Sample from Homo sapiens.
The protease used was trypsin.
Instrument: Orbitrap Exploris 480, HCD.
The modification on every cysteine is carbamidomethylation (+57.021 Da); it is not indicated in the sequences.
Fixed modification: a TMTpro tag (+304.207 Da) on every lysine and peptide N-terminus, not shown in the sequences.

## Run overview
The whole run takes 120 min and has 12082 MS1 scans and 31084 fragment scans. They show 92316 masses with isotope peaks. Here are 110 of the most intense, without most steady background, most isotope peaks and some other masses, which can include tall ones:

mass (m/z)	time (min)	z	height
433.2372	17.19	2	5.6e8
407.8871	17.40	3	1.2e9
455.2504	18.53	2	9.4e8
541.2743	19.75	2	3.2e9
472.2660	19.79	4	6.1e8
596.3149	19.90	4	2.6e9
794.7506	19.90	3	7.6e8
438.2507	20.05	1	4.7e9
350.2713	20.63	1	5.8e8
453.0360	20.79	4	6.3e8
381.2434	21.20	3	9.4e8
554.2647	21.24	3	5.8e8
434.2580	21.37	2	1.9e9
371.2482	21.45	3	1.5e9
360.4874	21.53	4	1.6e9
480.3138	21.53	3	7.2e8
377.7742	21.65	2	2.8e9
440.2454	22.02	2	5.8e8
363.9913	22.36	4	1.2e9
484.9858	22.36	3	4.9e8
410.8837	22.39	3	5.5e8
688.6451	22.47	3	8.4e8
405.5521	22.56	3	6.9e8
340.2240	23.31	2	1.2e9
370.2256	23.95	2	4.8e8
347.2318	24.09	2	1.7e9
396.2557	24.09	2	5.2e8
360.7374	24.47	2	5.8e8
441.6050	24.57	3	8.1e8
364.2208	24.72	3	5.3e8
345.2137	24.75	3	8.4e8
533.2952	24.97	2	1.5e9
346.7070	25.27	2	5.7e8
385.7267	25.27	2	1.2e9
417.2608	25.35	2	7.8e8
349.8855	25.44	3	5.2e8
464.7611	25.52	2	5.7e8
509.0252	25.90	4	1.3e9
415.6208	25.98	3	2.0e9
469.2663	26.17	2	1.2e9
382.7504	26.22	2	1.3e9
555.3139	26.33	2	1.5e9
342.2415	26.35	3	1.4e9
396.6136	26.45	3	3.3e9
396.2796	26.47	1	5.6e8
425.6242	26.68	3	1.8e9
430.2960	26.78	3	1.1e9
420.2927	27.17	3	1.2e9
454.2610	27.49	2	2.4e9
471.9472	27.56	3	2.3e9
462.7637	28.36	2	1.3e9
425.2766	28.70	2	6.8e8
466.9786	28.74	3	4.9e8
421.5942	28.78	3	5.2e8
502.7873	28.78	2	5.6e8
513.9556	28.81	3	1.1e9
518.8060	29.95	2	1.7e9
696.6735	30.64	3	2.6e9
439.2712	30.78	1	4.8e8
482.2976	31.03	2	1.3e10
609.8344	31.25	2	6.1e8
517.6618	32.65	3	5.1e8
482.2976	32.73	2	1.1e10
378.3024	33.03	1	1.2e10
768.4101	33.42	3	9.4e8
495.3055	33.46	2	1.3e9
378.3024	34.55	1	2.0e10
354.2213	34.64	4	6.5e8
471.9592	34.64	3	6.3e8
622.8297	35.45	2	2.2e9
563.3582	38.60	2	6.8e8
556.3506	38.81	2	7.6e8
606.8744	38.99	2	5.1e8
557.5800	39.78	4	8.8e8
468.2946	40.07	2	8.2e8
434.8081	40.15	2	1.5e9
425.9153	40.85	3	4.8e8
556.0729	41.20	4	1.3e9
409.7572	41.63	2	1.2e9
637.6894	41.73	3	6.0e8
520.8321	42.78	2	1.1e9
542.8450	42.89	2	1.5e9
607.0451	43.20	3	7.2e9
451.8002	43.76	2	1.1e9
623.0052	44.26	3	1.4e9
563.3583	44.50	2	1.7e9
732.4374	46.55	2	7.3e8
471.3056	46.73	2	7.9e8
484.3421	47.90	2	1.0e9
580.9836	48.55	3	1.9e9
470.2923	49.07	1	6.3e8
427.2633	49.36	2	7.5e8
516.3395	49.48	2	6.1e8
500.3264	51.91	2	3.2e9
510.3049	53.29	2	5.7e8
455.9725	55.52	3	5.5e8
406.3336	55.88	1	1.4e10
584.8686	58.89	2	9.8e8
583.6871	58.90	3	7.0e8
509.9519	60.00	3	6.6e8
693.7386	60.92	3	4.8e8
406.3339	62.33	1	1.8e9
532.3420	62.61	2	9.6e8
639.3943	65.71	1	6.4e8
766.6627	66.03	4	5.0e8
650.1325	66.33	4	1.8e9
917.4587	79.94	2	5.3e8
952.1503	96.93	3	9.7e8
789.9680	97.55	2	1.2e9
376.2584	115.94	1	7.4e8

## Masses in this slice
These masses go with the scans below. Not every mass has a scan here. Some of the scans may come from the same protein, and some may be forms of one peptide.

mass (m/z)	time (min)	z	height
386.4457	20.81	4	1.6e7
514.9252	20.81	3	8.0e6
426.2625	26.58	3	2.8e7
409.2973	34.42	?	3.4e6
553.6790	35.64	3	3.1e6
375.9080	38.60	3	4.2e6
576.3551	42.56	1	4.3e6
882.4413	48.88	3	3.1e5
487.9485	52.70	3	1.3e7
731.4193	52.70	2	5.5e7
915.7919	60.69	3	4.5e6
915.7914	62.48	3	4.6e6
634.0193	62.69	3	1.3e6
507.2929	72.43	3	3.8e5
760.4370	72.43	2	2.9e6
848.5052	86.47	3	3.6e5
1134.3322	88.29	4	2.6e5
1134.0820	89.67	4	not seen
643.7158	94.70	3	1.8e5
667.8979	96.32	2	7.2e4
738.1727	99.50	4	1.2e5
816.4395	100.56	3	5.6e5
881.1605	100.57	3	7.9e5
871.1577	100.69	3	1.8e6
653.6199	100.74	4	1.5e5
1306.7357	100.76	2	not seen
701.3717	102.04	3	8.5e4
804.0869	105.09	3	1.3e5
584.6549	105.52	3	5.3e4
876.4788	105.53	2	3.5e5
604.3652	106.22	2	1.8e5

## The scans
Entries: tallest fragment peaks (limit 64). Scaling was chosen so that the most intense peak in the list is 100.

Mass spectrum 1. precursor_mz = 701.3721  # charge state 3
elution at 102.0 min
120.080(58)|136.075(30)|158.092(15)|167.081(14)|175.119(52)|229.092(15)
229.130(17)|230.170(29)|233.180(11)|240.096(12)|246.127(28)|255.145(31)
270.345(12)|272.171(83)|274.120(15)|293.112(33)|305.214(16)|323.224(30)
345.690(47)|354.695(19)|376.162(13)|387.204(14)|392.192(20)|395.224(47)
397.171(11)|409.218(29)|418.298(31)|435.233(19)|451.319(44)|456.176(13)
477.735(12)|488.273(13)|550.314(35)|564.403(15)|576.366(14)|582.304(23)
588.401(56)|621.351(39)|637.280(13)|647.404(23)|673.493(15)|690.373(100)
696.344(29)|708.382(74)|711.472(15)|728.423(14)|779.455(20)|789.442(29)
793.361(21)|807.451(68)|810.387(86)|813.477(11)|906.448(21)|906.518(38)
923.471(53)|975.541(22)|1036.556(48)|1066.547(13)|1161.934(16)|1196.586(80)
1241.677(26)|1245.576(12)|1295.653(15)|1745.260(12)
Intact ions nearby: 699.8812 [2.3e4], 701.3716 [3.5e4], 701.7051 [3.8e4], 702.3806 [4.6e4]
Candidates, best first:
1. SGTASVVCLLNNFYPR (very high, 99%)
Protein: Immunoglobulin kappa light chain (P0DOX7) (or a close relative)
Matched peaks: y1 = 175.119; y2 = 272.171; y3 = 435.233; y4 = 582.304; y5 = 696.344; y6 = 810.387; y7 = 923.471; y8 = 1036.556; y9 = 1196.586; y10 = 1295.653; b3 = 550.314; b4 = 621.351; b5 = 708.382; b6 = 807.451; b7 = 906.518; b8 = 1066.547; y1-NH3 = 158.092; y2-NH3 = 255.145; y6-NH3 = 793.361; y7-NH3 = 906.448; b5-H2O = 690.373; b6-H2O = 789.442; a6 = 779.455; int. NN = 229.092; int. CL-CO = 246.127; int. CL = 274.120; int. NNF = 376.162; int. CLL = 387.204; immonium F = 120.080; immonium Y = 136.075; intact tag = 305.214

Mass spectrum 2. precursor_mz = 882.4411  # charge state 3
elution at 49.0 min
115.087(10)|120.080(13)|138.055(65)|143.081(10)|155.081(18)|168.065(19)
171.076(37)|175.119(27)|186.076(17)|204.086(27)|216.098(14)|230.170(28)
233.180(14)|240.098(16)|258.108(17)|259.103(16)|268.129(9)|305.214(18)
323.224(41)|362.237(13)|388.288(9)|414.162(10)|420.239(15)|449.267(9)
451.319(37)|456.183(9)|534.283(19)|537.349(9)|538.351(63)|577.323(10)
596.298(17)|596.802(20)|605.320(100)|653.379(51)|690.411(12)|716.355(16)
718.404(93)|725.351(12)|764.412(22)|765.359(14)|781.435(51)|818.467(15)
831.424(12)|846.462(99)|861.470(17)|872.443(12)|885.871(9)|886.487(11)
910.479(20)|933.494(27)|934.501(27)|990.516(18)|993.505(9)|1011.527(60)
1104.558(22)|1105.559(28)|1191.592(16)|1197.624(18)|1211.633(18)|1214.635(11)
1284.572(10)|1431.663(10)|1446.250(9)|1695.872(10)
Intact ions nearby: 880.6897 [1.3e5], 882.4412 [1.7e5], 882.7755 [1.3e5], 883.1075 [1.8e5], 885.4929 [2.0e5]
Candidates, best first:
1. DNALQSGNSQESVTEQDSK (very high, 99%)
Protein: Immunoglobulin kappa light chain (P0DOX7) (or a close relative)
Matched peaks: y1 = 451.319; y2 = 538.351; y3 = 653.379; y4 = 781.435; y5 = 910.479; y6 = 1011.527; y8 = 1197.624; b1 = 420.239; b2 = 534.283; b3 = 605.320; b4 = 718.404; b5 = 846.462; b6 = 933.494; b7 = 990.516; b8 = 1104.558; b9 = 1191.592; y4-NH3 = 764.412; b11-NH3 = 1431.663; a3 = 577.323; a4 = 690.411; a5 = 818.467; int. QS = 216.098; int. QE-H2O = 240.098; int. QE = 258.108; int. SGN = 259.103; intact tag = 305.214; b6 13C = 934.501; b8 13C = 1105.559

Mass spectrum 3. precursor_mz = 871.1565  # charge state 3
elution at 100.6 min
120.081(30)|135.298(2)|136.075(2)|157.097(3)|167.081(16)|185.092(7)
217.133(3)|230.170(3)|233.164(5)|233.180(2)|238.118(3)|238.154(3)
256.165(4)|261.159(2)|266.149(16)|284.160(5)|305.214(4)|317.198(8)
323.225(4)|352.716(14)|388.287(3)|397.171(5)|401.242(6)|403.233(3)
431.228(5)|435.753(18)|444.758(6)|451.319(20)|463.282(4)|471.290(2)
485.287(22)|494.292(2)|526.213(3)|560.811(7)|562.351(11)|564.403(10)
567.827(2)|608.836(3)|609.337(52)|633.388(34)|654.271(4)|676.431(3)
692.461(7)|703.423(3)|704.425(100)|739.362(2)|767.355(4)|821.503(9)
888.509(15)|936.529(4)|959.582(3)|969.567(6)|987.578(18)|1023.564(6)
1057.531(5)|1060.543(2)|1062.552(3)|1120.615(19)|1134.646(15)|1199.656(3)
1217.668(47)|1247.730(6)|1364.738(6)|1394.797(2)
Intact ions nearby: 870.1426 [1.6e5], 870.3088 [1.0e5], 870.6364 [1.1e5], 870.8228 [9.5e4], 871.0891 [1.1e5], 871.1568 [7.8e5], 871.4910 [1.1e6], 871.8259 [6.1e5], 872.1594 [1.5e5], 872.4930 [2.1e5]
Candidates, best first:
1. GTVAAPSVFIFPPSDEQLK (very high, 99%)
Protein: Immunoglobulin kappa light chain (P0DOX7)
Matched peaks: y1 = 451.319; y2 = 564.403; y3 = 692.461; y4 = 821.503; y5 = 936.529; y6 = 1023.564; y7 = 1120.615; y7 2+ = 560.811; y8 = 1217.668; y8 2+ = 609.337; y9 = 1364.738; b2 = 463.282; b3 = 562.351; b4 = 633.388; b5 = 704.425; b7 = 888.509; b8 = 987.578; b9 = 1134.646; b10 = 1247.730; b11 = 1394.797; y8-H2O = 1199.656; b8-H2O = 969.567; a5 = 676.431; a8 = 959.582; int. PS-CO = 157.097; int. PS-H2O = 167.081; int. PS = 185.092; int. FI-CO = 233.164; int. FI = 261.159; int. PSV-H2O = 266.149; int. PSV = 284.160; int. PPSD = 397.171; int. PSVF = 431.228; int. PPSDE = 526.213; int. PPSDEQ = 654.271; immonium F = 120.081; intact tag = 305.214

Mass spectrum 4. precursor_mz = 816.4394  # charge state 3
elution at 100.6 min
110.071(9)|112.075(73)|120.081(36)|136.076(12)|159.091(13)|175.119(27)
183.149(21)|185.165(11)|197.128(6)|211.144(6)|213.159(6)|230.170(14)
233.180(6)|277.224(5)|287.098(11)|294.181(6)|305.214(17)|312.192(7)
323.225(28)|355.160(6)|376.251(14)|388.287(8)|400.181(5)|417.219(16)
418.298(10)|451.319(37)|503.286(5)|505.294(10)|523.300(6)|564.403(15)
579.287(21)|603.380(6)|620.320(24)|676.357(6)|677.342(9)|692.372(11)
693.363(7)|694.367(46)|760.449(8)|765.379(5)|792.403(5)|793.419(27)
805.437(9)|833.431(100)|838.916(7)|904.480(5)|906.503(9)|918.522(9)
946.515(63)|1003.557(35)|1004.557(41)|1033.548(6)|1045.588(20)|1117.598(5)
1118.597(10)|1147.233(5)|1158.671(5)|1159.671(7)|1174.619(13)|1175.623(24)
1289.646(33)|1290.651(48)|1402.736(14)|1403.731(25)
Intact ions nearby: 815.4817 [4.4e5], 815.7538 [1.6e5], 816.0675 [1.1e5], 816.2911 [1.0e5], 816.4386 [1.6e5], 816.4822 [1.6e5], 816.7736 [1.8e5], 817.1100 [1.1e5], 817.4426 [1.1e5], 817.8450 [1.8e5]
Candidates, best first: no reliable match

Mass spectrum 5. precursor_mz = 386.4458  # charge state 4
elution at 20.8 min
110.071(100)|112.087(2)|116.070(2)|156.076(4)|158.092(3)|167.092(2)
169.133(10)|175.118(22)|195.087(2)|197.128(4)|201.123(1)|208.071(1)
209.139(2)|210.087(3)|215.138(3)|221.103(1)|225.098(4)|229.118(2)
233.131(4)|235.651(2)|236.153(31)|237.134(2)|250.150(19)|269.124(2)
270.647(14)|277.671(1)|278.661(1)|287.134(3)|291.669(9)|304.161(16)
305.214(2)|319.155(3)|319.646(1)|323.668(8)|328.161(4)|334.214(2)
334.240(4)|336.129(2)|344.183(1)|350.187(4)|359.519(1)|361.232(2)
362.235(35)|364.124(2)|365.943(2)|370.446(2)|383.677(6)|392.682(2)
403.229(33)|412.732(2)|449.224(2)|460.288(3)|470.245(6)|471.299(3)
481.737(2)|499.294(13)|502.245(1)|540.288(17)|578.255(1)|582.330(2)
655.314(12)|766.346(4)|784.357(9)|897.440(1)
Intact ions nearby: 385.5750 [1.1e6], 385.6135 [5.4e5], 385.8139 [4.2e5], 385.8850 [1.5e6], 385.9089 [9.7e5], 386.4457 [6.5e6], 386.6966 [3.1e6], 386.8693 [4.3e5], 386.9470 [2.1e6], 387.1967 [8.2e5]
Candidates, best first:
1. GHM[Oxidation]LEN[Deamidated]HVER (very high, 99%)
Protein: Inter-alpha-trypsin inhibitor heavy chain H1 (ITIH1, P19827)
Matched peaks: y1 = 175.118; y2 = 304.161; y3 = 403.229; y4 = 540.288; y4 2+ = 270.647; y5 = 655.314; y5 2+ = 328.161; y6 = 784.357; y6 2+ = 392.682; y7 = 897.440; y7 2+ = 449.224; b1 = 362.235; b2 = 499.294; b2 2+ = 250.150; b3 2+ = 323.668; b6 2+ = 502.245; y1-NH3 = 158.092; y2-NH3 = 287.134; y5-H2O 2+ = 319.155; y5-NH3 2+ = 319.646; y6-H2O = 766.346; y6-H2O 2+ = 383.677; b3-CH4SO = 582.330; a1 = 334.240; a2 = 471.299; p-CH4SO 4+ = 370.446; int. VE-CO = 201.123; int. HV-CO = 209.139; int. VE = 229.118; int. HV = 237.134; immonium H = 110.071; immonium R-NH3 = 112.087; intact tag = 305.214

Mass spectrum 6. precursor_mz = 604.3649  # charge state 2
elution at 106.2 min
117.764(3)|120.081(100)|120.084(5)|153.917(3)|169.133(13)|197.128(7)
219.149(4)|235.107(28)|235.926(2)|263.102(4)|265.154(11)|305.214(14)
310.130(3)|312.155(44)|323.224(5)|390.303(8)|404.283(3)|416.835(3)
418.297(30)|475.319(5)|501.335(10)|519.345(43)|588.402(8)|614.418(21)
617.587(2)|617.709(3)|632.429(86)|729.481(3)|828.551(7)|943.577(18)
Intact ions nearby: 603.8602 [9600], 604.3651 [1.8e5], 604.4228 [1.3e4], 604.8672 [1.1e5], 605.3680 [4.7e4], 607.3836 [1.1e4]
Candidates, best first:
1. ITLPVDFV (very high, 99%)
Protein: Phosphoglycerate kinase 1 (PGK1, P00558)
Matched peaks: y2 = 265.154; b1 = 418.297; b2 = 519.345; b3 = 632.429; b4 = 729.481; b5 = 828.551; b6 = 943.577; b2-H2O = 501.335; b3-H2O = 614.418; a1 = 390.303; int. PV-CO = 169.133; int. PV = 197.128; int. DF-CO = 235.107; int. DF = 263.102; int. PVD = 312.155; immonium F = 120.081; intact tag = 305.214

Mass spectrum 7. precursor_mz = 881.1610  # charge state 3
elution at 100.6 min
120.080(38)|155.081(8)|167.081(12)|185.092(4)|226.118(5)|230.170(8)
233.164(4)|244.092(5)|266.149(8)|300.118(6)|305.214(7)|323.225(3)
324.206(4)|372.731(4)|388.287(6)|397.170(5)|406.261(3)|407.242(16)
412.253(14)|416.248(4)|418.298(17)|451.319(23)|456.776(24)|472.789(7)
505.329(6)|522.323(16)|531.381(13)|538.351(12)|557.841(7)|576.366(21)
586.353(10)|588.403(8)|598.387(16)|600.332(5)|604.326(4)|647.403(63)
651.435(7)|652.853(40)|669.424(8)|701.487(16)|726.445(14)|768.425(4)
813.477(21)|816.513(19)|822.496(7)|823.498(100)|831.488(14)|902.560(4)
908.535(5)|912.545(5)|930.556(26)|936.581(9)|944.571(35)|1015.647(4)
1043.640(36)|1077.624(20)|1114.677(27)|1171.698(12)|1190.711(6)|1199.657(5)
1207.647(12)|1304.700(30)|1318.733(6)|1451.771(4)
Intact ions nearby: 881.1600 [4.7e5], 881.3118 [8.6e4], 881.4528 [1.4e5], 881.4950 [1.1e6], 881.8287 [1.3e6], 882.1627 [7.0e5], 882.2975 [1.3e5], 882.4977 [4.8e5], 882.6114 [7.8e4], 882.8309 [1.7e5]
Candidates, best first:
1. TVAAPSVFIFPPSDEQLKS (very high, 99%)
Protein: Immunoglobulin kappa light chain (P0DOX7) (or a close relative)
Matched peaks: y2 = 538.351; y3 = 651.435; y5 = 908.535; y8 = 1207.647; y8 2+ = 604.326; y9 = 1304.700; y9 2+ = 652.853; y10 = 1451.771; b1 = 406.261; b2 = 505.329; b3 = 576.366; b4 = 647.403; b6 = 831.488; b7 = 930.556; b8 = 1077.624; b9 = 1190.711; b5-H2O = 726.445; b6-H2O = 813.477; b7-H2O = 912.545; a7 = 902.560; int. PSD = 300.118; int. PPSD = 397.170; immonium F = 120.080; intact tag = 305.214

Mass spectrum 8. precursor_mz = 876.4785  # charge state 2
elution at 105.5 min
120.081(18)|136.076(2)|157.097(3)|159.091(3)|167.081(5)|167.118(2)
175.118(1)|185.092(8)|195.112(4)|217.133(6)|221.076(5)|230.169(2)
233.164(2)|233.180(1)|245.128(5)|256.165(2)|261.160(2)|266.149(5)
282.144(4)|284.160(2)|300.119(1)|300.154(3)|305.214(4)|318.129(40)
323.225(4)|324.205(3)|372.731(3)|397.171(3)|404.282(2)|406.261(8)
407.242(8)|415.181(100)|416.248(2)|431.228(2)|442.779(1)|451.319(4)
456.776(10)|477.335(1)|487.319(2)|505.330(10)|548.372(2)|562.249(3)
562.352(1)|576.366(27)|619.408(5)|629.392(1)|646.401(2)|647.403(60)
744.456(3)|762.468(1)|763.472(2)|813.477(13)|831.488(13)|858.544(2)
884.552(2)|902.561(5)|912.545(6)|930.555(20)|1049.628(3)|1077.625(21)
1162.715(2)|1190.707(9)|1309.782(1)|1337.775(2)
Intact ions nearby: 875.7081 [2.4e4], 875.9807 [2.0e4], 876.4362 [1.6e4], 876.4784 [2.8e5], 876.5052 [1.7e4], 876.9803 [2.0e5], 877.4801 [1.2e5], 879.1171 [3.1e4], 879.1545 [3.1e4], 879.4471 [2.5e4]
Compared with scan 7, the neutral mass is about 889.52 Da lighter. Recurring here: scan 7's b1, b2, b3, b4, b6, b7, b8 and b9. Moved by the same mass: scan 7's y8 to 318.129 (y3 here), y9 to 415.181 (y4 here), y10 to 562.249 (y5 here).
Candidates, best first:
1. TVAAPSVFIFPPSD (very high, 99%)
Protein: Immunoglobulin kappa light chain (P0DOX7) (or a close relative)
Matched peaks: y2 = 221.076; y3 = 318.129; y4 = 415.181; y5 = 562.249; b1 = 406.261; b2 = 505.330; b3 = 576.366; b4 = 647.403; b5 = 744.456; b6 = 831.488; b7 = 930.555; b8 = 1077.625; b9 = 1190.707; b10 = 1337.775; y3-H2O = 300.119; y4-H2O = 397.171; b2-H2O = 487.319; b4-H2O = 629.392; b6-H2O = 813.477; b7-H2O = 912.545; a2 = 477.335; a3 = 548.372; a4 = 619.408; a7 = 902.561; a8 = 1049.628; a9 = 1162.715; a10 = 1309.782; int. PS-CO = 157.097; int. PS-H2O = 167.081; int. PP-CO = 167.118; int. PS = 185.092; int. PP = 195.112; int. FP-CO = 217.133; int. FI-CO = 233.164; int. FP = 245.128; int. FI = 261.160; int. PSV-H2O = 266.149; int. PPS = 282.144; int. PSV = 284.160; int. PSVF = 431.228; immonium F = 120.081; intact tag = 305.214

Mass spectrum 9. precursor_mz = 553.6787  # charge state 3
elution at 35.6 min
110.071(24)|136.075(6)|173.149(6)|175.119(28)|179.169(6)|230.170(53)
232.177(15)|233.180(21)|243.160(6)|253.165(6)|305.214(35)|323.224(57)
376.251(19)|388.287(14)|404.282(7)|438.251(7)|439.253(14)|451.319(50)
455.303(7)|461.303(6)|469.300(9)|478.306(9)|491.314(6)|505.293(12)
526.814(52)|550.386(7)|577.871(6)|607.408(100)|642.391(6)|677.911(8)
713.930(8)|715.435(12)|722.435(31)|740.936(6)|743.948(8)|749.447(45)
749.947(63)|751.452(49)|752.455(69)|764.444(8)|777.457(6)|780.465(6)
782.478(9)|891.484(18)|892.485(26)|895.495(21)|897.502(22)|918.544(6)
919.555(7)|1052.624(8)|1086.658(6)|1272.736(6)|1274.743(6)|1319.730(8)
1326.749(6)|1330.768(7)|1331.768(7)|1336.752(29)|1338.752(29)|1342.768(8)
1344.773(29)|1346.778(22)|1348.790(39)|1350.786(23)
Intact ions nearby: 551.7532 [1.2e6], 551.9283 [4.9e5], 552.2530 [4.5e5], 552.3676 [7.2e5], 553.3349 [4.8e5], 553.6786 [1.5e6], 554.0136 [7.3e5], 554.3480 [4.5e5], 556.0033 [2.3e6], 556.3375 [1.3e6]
Candidates, best first:
1. AEKN[Deamidated]GVK (very high, 99%)
Protein: Phosphoglycerate kinase 1 (PGK1, P00558)
Matched peaks: y1 = 451.319; y2 = 550.386; y3 = 607.408; y4 = 722.435; y5 2+ = 577.871; y6 2+ = 642.391; b1 = 376.251; b2 = 505.293; b3 2+ = 469.300; b4 = 1052.624; b4 2+ = 526.814; intact tag = 305.214

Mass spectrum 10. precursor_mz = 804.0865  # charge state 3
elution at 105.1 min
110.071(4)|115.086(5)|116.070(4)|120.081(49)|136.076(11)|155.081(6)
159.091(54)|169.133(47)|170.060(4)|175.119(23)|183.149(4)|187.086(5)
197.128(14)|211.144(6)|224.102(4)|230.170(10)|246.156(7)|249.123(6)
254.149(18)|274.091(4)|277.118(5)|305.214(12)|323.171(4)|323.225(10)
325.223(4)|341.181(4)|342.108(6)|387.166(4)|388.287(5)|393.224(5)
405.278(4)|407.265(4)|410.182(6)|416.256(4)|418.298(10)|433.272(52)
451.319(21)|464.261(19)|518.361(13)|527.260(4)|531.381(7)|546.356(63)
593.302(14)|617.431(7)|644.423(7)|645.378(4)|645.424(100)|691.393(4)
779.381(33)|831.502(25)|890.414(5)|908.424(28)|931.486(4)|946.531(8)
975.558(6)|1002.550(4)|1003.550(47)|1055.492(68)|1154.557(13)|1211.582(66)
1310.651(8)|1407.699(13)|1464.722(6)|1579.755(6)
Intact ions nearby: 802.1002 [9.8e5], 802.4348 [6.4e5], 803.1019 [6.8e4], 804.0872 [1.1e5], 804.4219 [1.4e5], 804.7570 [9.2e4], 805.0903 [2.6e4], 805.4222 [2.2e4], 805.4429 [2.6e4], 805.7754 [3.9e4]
Candidates, best first:
1. QIVWN[Deamidated]GPVGVFEWEAFAR (very high, 99%)
Protein: Phosphoglycerate kinase 1 (PGK1, P00558)
Matched peaks: y1 = 175.119; y2 = 246.156; y3 = 393.224; y4 = 464.261; y5 = 593.302; y6 = 779.381; y7 = 908.424; y8 = 1055.492; y9 = 1154.557; y10 = 1211.582; y11 = 1310.651; y12 = 1407.699; y13 = 1464.722; y14 = 1579.755; b1 = 433.272; b2 = 546.356; b3 = 645.424; b4 = 831.502; b5 = 946.531; b6 = 1003.550; y7-H2O = 890.414; a1 = 405.278; a2 = 518.361; a3 = 617.431; a6 = 975.558; int. GP = 155.081; int. PV-CO = 169.133; int. PV = 197.128; int. FE-CO = 249.123; int. GPV = 254.149; int. FE = 277.118; int. WEA = 387.166; immonium F = 120.081; immonium W = 159.091; intact tag = 305.214

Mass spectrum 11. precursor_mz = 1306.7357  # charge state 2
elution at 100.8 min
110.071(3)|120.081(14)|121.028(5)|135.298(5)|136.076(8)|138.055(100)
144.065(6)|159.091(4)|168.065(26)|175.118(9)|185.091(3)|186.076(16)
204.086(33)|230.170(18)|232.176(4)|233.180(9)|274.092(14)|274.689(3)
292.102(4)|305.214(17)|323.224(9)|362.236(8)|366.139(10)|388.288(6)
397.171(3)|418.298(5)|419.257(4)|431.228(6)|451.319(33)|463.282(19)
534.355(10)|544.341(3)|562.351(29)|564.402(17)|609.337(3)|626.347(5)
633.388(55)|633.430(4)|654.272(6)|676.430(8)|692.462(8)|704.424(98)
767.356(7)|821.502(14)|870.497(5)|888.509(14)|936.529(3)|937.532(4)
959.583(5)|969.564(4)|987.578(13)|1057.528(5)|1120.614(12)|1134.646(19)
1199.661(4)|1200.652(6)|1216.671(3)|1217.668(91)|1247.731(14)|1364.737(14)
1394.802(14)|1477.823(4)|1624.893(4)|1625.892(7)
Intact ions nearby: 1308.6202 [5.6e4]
Candidates, best first:
1. GTVAAPSVFIFPPSDEQLK isolated at M+1 (very high, 99%)
Protein: Immunoglobulin kappa light chain (P0DOX7)
Matched peaks: y1 = 451.319; y2 = 564.402; y3 = 692.462; y4 = 821.502; y5 = 936.529; y7 = 1120.614; y8 = 1217.668; y9 = 1364.737; y10 = 1477.823; y11 = 1624.893; b1 = 362.236; b2 = 463.282; b3 = 562.351; b4 = 633.388; b5 = 704.424; b7 = 888.509; b8 = 987.578; b9 = 1134.646; b10 = 1247.731; b11 = 1394.802; y8-H2O = 1199.661; y8-NH3 = 1200.652; b3-H2O = 544.341; b7-H2O = 870.497; b8-H2O = 969.564; a3 = 534.355; a5 = 676.430; a8 = 959.583; int. PS = 185.091; int. PPSD = 397.171; int. PSVF = 431.228; int. PPSDEQ = 654.272; immonium F = 120.081; intact tag = 305.214; y5 13C = 937.532; y11 13C = 1625.892

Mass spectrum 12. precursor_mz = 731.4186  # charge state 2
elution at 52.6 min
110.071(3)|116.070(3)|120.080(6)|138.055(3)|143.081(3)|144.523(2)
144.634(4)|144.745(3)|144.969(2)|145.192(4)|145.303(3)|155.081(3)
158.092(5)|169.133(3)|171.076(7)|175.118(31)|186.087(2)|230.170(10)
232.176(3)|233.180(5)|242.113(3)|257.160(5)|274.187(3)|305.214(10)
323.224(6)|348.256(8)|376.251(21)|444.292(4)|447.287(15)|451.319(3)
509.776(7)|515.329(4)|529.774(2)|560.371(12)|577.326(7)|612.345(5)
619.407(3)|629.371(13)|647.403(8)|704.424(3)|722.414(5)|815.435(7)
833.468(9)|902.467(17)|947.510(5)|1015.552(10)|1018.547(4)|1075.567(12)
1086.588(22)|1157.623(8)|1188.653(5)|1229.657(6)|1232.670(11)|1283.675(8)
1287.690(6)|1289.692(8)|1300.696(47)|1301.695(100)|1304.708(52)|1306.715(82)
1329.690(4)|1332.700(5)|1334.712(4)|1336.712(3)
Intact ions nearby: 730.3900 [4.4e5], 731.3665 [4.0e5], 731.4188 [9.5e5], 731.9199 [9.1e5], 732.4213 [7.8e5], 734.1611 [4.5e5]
Candidates, best first:
1. AAISGENAGLVR (very high, 99%)
Protein: Inter-alpha-trypsin inhibitor heavy chain H1 (ITIH1, P19827)
Matched peaks: y1 = 175.118; y2 = 274.187; y4 = 444.292; y5 = 515.329; y6 = 629.371; y8 = 815.435; y9 = 902.467; y10 = 1015.552; y11 = 1086.588; b1 = 376.251; b2 = 447.287; b3 = 560.371; b4 = 647.403; b5 = 704.424; b6 = 833.468; b7 = 947.510; b8 = 1018.547; b9 = 1075.567; b10 = 1188.653; y1-NH3 = 158.092; y2-NH3 = 257.160; y6-NH3 = 612.345; a1 = 348.256; a4 = 619.407; p-H2O 2+ = 722.414; intact tag = 305.214

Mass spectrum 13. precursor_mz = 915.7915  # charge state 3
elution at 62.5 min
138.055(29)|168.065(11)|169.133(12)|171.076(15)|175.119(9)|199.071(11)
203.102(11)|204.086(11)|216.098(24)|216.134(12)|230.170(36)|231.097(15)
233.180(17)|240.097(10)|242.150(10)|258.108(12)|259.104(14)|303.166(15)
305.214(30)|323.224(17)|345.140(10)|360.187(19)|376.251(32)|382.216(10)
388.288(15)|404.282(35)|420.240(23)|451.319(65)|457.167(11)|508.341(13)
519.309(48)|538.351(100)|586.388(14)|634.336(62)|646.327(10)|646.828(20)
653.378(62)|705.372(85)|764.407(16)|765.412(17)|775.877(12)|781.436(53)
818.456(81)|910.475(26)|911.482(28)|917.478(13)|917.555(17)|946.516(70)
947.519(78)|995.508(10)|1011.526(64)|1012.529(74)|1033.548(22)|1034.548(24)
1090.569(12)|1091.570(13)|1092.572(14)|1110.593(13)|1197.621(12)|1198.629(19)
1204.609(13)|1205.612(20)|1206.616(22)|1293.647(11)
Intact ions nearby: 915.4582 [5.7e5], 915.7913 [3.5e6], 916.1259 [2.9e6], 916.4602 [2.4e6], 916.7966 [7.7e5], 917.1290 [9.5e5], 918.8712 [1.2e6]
Compared with scan 2, the neutral mass is about 100.05 Da heavier. Recurring here: that scan's y1, y2, y3, y4, y5, y6 and y8. Moved by the same mass: scan 2's b2 to 634.336 (b3 here), b3 to 705.372 (b4 here), b4 to 818.456 (b5 here), b5 to 946.516 (b6 here), b6 to 1033.548 (b7 here).
Candidates, best first:
1. VDN[Deamidated]ALQSGNSQESVTEQDSK (very high, 99%)
Protein: Immunoglobulin kappa light chain (P0DOX7) (or a close relative)
Matched peaks: y1 = 451.319; y2 = 538.351; y3 = 653.378; y4 = 781.436; y5 = 910.475; y6 = 1011.526; y7 = 1110.593; y8 = 1197.621; b1 = 404.282; b2 = 519.309; b3 = 634.336; b4 = 705.372; b5 = 818.456; b6 = 946.516; b7 = 1033.548; b8 = 1090.569; b9 = 1204.609; y4-NH3 = 764.407; y4-H2O 2+ = 382.216; int. TE-CO = 203.102; int. QS = 216.098; int. TE = 231.097; int. QE-H2O = 240.097; int. LQ = 242.150; int. QE = 258.108; int. SGN = 259.104; int. SQE = 345.140; intact tag = 305.214; y5 13C = 911.482; b6 13C = 947.519; y6 13C = 1012.529; b7 13C = 1034.548; b8 13C = 1091.570; b8 13C2 = 1092.572

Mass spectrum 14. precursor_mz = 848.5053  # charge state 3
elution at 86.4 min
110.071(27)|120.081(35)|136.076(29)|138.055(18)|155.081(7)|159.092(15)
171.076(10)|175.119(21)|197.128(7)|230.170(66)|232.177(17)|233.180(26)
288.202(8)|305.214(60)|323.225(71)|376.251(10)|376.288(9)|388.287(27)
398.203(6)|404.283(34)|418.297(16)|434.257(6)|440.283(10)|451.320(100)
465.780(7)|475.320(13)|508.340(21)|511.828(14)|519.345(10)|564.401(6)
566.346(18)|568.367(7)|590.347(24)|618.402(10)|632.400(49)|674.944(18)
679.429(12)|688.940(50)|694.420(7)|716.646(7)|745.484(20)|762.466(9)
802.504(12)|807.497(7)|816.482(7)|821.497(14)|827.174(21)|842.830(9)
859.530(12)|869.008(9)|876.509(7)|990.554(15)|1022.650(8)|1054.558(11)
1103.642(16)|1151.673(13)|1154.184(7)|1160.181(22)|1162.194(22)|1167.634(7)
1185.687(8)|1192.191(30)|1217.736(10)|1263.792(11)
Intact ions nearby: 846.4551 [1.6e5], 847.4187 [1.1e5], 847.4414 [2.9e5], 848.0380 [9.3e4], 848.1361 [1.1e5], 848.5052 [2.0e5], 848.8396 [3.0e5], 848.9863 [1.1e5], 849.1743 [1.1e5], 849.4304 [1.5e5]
Candidates, best first:
1. VADKIQLINNM[Oxidation]LDK (very high, 99%)
Protein: Phosphoglycerate kinase 1 (PGK1, P00558)
Matched peaks: y1 = 451.320; y2 = 566.346; y3 = 679.429; y6 = 1054.558; y7 = 1167.634; b1 = 404.283; b2 = 475.320; b3 = 590.347; b4 = 1022.650; b4 2+ = 511.828; b5 2+ = 568.367; b6 = 1263.792; b6 2+ = 632.400; b7 2+ = 688.940; b8 2+ = 745.484; b9 2+ = 802.504; b10 2+ = 859.530; y4-CH4SO = 762.466; y5-CH4SO = 876.509; y6-CH4SO = 990.554; y7-CH4SO = 1103.642; a1 = 376.288; p-CH4SO 3+ = 827.174; p-NH3 3+ = 842.830; intact tag = 305.214

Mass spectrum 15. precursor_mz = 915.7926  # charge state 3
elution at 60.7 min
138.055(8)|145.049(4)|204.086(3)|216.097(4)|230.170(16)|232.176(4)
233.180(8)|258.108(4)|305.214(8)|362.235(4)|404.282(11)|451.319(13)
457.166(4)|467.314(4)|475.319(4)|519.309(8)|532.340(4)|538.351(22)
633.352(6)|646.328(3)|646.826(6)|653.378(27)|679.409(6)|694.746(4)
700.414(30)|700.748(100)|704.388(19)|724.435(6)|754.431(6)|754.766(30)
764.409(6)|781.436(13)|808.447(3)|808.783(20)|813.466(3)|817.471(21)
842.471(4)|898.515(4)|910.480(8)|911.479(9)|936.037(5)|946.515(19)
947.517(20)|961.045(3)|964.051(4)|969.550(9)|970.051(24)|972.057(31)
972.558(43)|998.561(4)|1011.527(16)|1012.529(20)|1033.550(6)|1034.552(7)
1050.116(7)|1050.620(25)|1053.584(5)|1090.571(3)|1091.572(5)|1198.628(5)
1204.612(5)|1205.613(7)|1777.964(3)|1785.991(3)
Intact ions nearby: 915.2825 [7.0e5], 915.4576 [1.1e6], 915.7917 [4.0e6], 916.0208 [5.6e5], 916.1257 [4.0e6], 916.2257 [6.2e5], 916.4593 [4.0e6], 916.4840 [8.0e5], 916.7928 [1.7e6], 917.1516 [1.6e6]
Same precursor as scan 13, but 2 min earlier. A modification may sit on another residue here, which would move the fragments between the two sites. The peaks in common include that scan's b8, b9, y1, y2, y3, y4, y5 and y6.
Candidates, best first:
1. VDNALQ[Deamidated]SGNSQESVTEQDSK (very high, 99%)
Protein: Immunoglobulin kappa light chain (P0DOX7) (or a close relative)
Matched peaks: y1 = 451.319; y2 = 538.351; y3 = 653.378; y4 = 781.436; y5 = 910.480; y6 = 1011.527; b1 = 404.282; b2 = 519.309; b3 = 633.352; b4 = 704.388; b5 = 817.471; b6 = 946.515; b7 = 1033.550; b8 = 1090.571; b9 = 1204.612; y4-NH3 = 764.409; intact tag = 305.214; b6 13C = 947.517; y6 13C = 1012.529; b7 13C = 1034.552; b9 13C = 1205.613

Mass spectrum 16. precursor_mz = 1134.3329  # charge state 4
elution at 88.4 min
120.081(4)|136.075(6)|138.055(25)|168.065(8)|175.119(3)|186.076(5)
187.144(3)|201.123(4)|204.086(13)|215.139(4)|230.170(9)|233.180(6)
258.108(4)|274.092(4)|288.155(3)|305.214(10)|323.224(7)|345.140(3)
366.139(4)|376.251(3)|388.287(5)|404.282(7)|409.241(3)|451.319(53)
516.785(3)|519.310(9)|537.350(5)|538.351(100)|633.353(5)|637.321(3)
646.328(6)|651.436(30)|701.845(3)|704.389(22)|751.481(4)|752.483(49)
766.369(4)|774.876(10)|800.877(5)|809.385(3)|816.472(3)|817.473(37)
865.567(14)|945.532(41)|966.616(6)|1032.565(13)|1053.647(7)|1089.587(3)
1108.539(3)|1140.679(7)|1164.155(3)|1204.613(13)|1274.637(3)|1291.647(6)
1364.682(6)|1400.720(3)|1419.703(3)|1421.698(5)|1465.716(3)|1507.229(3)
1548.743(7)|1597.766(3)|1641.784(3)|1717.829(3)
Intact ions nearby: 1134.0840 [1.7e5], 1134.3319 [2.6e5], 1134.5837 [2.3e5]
Candidates, best first:
1. VDNALQSGN[Deamidated]SQESVTEQDSKDSTYSLSSTLTLSK isolated at M+1 (high, 90%)
Protein: Immunoglobulin kappa light chain (P0DOX7) (or a close relative)
Matched peaks: y1 = 451.319; y2 = 538.351; y3 = 651.436; y4 = 752.483; y5 = 865.567; y6 = 966.616; y7 = 1053.647; y8 = 1140.679; b1 = 404.282; b2 = 519.310; b3 = 633.353; b4 = 704.389; b5 = 817.473; b6 = 945.532; b7 = 1032.565; b8 = 1089.587; b9 = 1204.613; b10 = 1291.647; b11 = 1419.703; b12 = 1548.743; b21 2+ = 1421.698; b14-NH3 = 1717.829; b23-NH3 2+ = 1507.229; int. TL-CO = 187.144; int. VT = 201.123; int. TL = 215.139; int. QE = 258.108; int. SVT = 288.155; int. SQE = 345.140; immonium Y = 136.075; intact tag = 305.214

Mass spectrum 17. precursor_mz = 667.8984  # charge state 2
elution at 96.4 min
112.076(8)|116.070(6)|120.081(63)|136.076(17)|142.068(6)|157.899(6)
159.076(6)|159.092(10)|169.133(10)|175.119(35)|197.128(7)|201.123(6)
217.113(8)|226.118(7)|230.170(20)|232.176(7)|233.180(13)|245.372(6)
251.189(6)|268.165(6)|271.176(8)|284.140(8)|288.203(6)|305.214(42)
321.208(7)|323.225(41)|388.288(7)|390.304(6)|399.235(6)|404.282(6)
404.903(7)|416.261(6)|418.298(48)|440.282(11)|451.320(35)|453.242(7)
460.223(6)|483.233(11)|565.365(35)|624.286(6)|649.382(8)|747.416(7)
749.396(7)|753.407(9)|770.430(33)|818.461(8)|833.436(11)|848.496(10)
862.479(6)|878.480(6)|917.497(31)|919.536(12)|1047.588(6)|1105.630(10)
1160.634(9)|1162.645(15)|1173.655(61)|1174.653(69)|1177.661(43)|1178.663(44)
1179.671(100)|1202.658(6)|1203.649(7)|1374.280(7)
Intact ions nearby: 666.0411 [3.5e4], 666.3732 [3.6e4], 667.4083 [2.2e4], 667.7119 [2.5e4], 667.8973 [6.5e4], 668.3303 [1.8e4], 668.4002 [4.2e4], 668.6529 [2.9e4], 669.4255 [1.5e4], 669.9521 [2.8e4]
Candidates, best first:
1. LFPWAQIR (very high, 99%)
Protein: Leucyl-cystinyl aminopeptidase (LNPEP, Q9UIQ6)
Matched peaks: y1 = 175.119; y2 = 288.203; y3 = 416.261; y6 = 770.430; y7 = 917.497; b1 = 418.298; b2 = 565.365; b4 = 848.496; b5 = 919.536; b6 = 1047.588; y2-NH3 = 271.176; y3-NH3 = 399.235; y6-NH3 = 753.407; a1 = 390.304; int. PWAQ = 483.233; immonium F = 120.081; immonium W = 159.092; intact tag = 305.214

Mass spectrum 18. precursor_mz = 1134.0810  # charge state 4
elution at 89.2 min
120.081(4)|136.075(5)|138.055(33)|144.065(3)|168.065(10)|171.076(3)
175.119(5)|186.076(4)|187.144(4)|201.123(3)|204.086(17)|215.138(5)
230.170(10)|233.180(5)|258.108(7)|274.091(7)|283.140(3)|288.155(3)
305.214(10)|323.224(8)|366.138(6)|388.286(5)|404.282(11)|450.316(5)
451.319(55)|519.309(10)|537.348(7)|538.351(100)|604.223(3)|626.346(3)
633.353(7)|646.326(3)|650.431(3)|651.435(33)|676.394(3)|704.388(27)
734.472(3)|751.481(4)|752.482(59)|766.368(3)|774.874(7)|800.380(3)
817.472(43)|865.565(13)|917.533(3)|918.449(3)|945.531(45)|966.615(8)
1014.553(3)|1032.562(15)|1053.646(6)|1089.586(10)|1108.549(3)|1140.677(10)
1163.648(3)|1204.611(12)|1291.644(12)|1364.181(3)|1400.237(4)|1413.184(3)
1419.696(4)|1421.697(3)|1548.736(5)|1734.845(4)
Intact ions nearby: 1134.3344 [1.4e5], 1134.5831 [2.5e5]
Relative to scan 15, the neutral mass is about 1787.94 Da heavier. Recurring here: that scan's b1, b2, b3, b4, b5, b9, y1 and y2.
Candidates, best first:
1. VDNALQSGN[Deamidated]SQESVTEQDSKDSTYSLSSTLTLSK (very high, 99%)
Protein: Immunoglobulin kappa light chain (P0DOX7) (or a close relative)
Matched peaks: y1 = 451.319; y2 = 538.351; y3 = 651.435; y4 = 752.482; y5 = 865.565; y6 = 966.615; y7 = 1053.646; y8 = 1140.677; y16 2+ = 1163.648; y20 2+ = 1400.237; b1 = 404.282; b2 = 519.309; b3 = 633.353; b4 = 704.388; b5 = 817.472; b6 = 945.531; b7 = 1032.562; b8 = 1089.586; b9 = 1204.611; b10 = 1291.644; b11 = 1419.696; b12 = 1548.736; b14 = 1734.845; b20 2+ = 1364.181; b21 2+ = 1421.697; y4-H2O = 734.472; b7-H2O = 1014.553; b21-NH3 2+ = 1413.184; a4 = 676.394; a6 = 917.533; int. TL-CO = 187.144; int. VT = 201.123; int. TL = 215.138; int. QE = 258.108; int. SVT = 288.155; immonium Y = 136.075; intact tag = 305.214

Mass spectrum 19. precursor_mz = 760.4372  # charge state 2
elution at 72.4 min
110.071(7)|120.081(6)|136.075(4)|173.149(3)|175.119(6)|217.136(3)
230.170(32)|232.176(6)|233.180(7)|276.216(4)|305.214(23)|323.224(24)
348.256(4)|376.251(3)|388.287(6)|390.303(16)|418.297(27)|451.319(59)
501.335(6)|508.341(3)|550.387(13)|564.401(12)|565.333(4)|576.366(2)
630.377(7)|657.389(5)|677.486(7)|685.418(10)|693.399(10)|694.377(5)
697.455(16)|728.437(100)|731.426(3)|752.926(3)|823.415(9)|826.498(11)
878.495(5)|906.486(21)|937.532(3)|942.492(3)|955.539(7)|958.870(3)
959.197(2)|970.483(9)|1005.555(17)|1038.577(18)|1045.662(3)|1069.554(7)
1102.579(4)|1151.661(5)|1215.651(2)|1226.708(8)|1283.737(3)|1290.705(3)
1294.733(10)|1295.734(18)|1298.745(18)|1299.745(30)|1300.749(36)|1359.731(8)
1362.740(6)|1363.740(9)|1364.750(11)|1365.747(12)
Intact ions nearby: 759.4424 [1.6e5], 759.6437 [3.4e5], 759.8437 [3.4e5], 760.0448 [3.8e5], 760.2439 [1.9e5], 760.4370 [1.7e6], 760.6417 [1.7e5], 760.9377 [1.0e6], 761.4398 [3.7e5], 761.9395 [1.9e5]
Candidates, best first:
1. LM[Oxidation]EEFVK (very high, 99%)
Protein: LIM and cysteine-rich domains protein 1 (LMCD1, Q9NZU5)
Matched peaks: y1 = 451.319; y2 = 550.387; y3 = 697.455; y4 = 826.498; y5 = 955.539; y6 = 1102.579; b1 = 418.297; b2 = 565.333; b3 = 694.377; b4 = 823.415; b5 = 970.483; b6 = 1069.554; y5-H2O = 937.532; y6-CH4SO = 1038.577; b2-CH4SO = 501.335; b3-CH4SO = 630.377; b5-CH4SO = 906.486; b6-CH4SO = 1005.555; a1 = 390.303; a5 = 942.492; p-CH4SO 2+ = 728.437; immonium F = 120.081; intact tag = 305.214

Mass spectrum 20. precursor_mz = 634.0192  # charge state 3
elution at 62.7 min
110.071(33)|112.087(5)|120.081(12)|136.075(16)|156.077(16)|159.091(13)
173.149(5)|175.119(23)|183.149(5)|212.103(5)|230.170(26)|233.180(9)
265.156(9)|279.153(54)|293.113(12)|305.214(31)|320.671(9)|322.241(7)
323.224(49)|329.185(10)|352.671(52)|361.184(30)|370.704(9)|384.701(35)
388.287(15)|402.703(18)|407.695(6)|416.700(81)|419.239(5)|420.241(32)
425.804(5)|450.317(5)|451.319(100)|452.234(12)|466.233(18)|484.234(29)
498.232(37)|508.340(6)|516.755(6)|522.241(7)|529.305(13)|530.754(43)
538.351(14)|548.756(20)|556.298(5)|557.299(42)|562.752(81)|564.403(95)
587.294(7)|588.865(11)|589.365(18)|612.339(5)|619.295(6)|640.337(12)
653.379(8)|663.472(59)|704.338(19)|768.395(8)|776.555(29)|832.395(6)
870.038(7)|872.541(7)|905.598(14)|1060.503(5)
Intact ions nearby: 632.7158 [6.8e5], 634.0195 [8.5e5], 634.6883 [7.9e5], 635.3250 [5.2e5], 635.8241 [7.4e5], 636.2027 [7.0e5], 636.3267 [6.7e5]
Candidates, best first:
1. N[Deamidated]HM[Oxidation]QYEIVIK (very high, 99%)
Protein: Inter-alpha-trypsin inhibitor heavy chain H1 (ITIH1, P19827)
Matched peaks: y1 = 451.319; y2 = 564.403; y3 = 663.472; y4 = 776.555; y5 = 905.598; b1 = 420.241; b2 = 557.299; b2 2+ = 279.153; b3 = 704.338; b3 2+ = 352.671; b4 = 832.395; b4 2+ = 416.700; b5 2+ = 498.232; b6 2+ = 562.752; b7 2+ = 619.295; b3-CH4SO = 640.337; b4-CH4SO = 768.395; b4-H2O 2+ = 407.695; b6-CH4SO = 1060.503; a2 = 529.305; int. YE = 293.113; immonium H = 110.071; immonium Y = 136.075; intact tag = 305.214

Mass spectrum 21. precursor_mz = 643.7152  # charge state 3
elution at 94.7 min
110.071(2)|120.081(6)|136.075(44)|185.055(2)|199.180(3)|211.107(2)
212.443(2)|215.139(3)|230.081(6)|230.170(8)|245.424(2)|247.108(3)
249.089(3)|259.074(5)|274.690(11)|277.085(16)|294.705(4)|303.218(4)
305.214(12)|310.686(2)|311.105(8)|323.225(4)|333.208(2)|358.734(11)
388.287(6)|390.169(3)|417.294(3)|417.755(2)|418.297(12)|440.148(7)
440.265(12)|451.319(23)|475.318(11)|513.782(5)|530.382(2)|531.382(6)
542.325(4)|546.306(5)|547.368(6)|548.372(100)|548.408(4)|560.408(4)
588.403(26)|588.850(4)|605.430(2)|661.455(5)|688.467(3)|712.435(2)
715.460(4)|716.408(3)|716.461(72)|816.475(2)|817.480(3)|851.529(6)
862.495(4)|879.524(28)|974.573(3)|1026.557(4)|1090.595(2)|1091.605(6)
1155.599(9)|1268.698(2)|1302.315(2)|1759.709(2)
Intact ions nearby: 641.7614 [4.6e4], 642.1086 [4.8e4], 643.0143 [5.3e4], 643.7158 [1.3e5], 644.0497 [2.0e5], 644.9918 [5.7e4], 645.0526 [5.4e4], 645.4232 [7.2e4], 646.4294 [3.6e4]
Candidates, best first:
1. LGLQYM[Oxidation]ELIPK (very high, 99%)
Protein: LIM and cysteine-rich domains protein 1 (LMCD1, Q9NZU5)
Matched peaks: y1 = 451.319; y2 = 548.372; y2 2+ = 274.690; y3 = 661.455; b1 = 418.297; b2 = 475.318; b3 = 588.403; b4 = 716.461; b5 = 879.524; b6 = 1026.557; b7 = 1155.599; b5-NH3 = 862.495; b7-CH4SO = 1091.605; a3 = 560.408; a4 = 688.467; a5 = 851.529; int. M[Oxidation]E-CO = 249.089; int. M[Oxidation]E-H2O = 259.074; int. M[Oxidation]E = 277.085; int. YM[Oxidation] = 311.105; int. M[Oxidation]EL = 390.169; int. YM[Oxidation]E = 440.148; immonium Y = 136.075; intact tag = 305.214

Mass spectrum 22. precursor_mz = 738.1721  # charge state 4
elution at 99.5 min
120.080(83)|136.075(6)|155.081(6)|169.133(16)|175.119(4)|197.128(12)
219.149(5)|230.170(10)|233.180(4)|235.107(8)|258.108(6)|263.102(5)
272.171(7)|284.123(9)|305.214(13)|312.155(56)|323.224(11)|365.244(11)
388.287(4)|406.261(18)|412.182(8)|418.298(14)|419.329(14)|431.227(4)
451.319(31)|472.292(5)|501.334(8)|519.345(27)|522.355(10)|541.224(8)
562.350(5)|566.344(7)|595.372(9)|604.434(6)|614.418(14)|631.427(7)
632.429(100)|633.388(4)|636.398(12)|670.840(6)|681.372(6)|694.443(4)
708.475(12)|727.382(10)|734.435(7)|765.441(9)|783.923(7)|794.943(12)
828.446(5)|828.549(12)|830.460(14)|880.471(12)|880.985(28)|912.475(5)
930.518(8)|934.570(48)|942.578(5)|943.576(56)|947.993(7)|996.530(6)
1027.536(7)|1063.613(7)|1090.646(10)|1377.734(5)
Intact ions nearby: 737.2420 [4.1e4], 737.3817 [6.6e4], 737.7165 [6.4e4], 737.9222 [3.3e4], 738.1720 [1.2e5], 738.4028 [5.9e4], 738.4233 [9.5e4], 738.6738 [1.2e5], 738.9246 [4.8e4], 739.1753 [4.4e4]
Candidates, best first: not identified

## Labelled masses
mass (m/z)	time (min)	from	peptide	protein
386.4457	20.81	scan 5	GHM[Oxidation]LEN[Deamidated]HVER	ITIH1
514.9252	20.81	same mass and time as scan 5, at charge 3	GHM[Oxidation]LEN[Deamidated]HVER	ITIH1
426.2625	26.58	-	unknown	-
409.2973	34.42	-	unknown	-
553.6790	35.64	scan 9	AEKN[Deamidated]GVK	PGK1
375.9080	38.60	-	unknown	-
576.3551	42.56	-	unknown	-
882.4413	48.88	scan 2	DNALQSGNSQESVTEQDSK	Immunoglobulin kappa light chain (P0DOX7) (or a close relative)
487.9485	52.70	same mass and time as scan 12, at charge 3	AAISGENAGLVR	ITIH1
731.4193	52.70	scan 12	AAISGENAGLVR	ITIH1
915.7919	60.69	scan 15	VDNALQ[Deamidated]SGNSQESVTEQDSK	Immunoglobulin kappa light chain (P0DOX7) (or a close relative)
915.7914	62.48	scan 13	VDN[Deamidated]ALQSGNSQESVTEQDSK	Immunoglobulin kappa light chain (P0DOX7) (or a close relative)
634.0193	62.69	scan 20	N[Deamidated]HM[Oxidation]QYEIVIK	ITIH1
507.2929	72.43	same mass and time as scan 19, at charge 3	LM[Oxidation]EEFVK	LMCD1
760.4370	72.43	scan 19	LM[Oxidation]EEFVK	LMCD1
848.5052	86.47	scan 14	VADKIQLINNM[Oxidation]LDK	PGK1
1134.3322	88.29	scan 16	VDNALQSGN[Deamidated]SQESVTEQDSKDSTYSLSSTLTLSK isolated at M+1	Immunoglobulin kappa light chain (P0DOX7) (or a close relative)
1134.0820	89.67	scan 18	VDNALQSGN[Deamidated]SQESVTEQDSKDSTYSLSSTLTLSK	Immunoglobulin kappa light chain (P0DOX7) (or a close relative)
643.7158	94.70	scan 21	LGLQYM[Oxidation]ELIPK	LMCD1
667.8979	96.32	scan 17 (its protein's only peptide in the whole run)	LFPWAQIR	LNPEP (rests on one peptide)
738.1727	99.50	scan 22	unknown	-
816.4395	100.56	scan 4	unknown	-
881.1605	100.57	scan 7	TVAAPSVFIFPPSDEQLKS	Immunoglobulin kappa light chain (P0DOX7) (or a close relative)
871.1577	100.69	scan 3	GTVAAPSVFIFPPSDEQLK	Immunoglobulin kappa light chain (P0DOX7)
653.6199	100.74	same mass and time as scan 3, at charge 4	GTVAAPSVFIFPPSDEQLK	Immunoglobulin kappa light chain (P0DOX7)
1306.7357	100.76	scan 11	GTVAAPSVFIFPPSDEQLK isolated at M+1	Immunoglobulin kappa light chain (P0DOX7)
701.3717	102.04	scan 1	SGTASVVCLLNNFYPR	Immunoglobulin kappa light chain (P0DOX7) (or a close relative)
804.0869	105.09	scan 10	QIVWN[Deamidated]GPVGVFEWEAFAR	PGK1
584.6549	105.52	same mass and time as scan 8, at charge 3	TVAAPSVFIFPPSD	Immunoglobulin kappa light chain (P0DOX7) (or a close relative)
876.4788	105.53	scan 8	TVAAPSVFIFPPSD	Immunoglobulin kappa light chain (P0DOX7) (or a close relative)
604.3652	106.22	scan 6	ITLPVDFV	PGK1

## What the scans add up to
- Scans 1, 2, 3, 7, 8, 11, 13, 15, 16 and 18: 7 peptides of Immunoglobulin kappa light chain (P0DOX7). These scans cover residues 108-142 and 150-183 of its 214 residues. 6 of the peptides could also come from a close relative.
- Scans 5, 12 and 20: 3 peptides of Inter-alpha-trypsin inhibitor heavy chain H1 (ITIH1, P19827). These scans cover residues 126-137, 171-180 and 555-564 of its 911 residues.
- Scans 6, 9, 10 and 14: 4 peptides of Phosphoglycerate kinase 1 (PGK1, P00558). These scans cover residues 217-230, 273-287 and 333-350 of its 417 residues.
- Scans 19 and 21: 2 peptides of LIM and cysteine-rich domains protein 1 (LMCD1, Q9NZU5). These scans cover residues 129-139 and 181-187 of its 365 residues.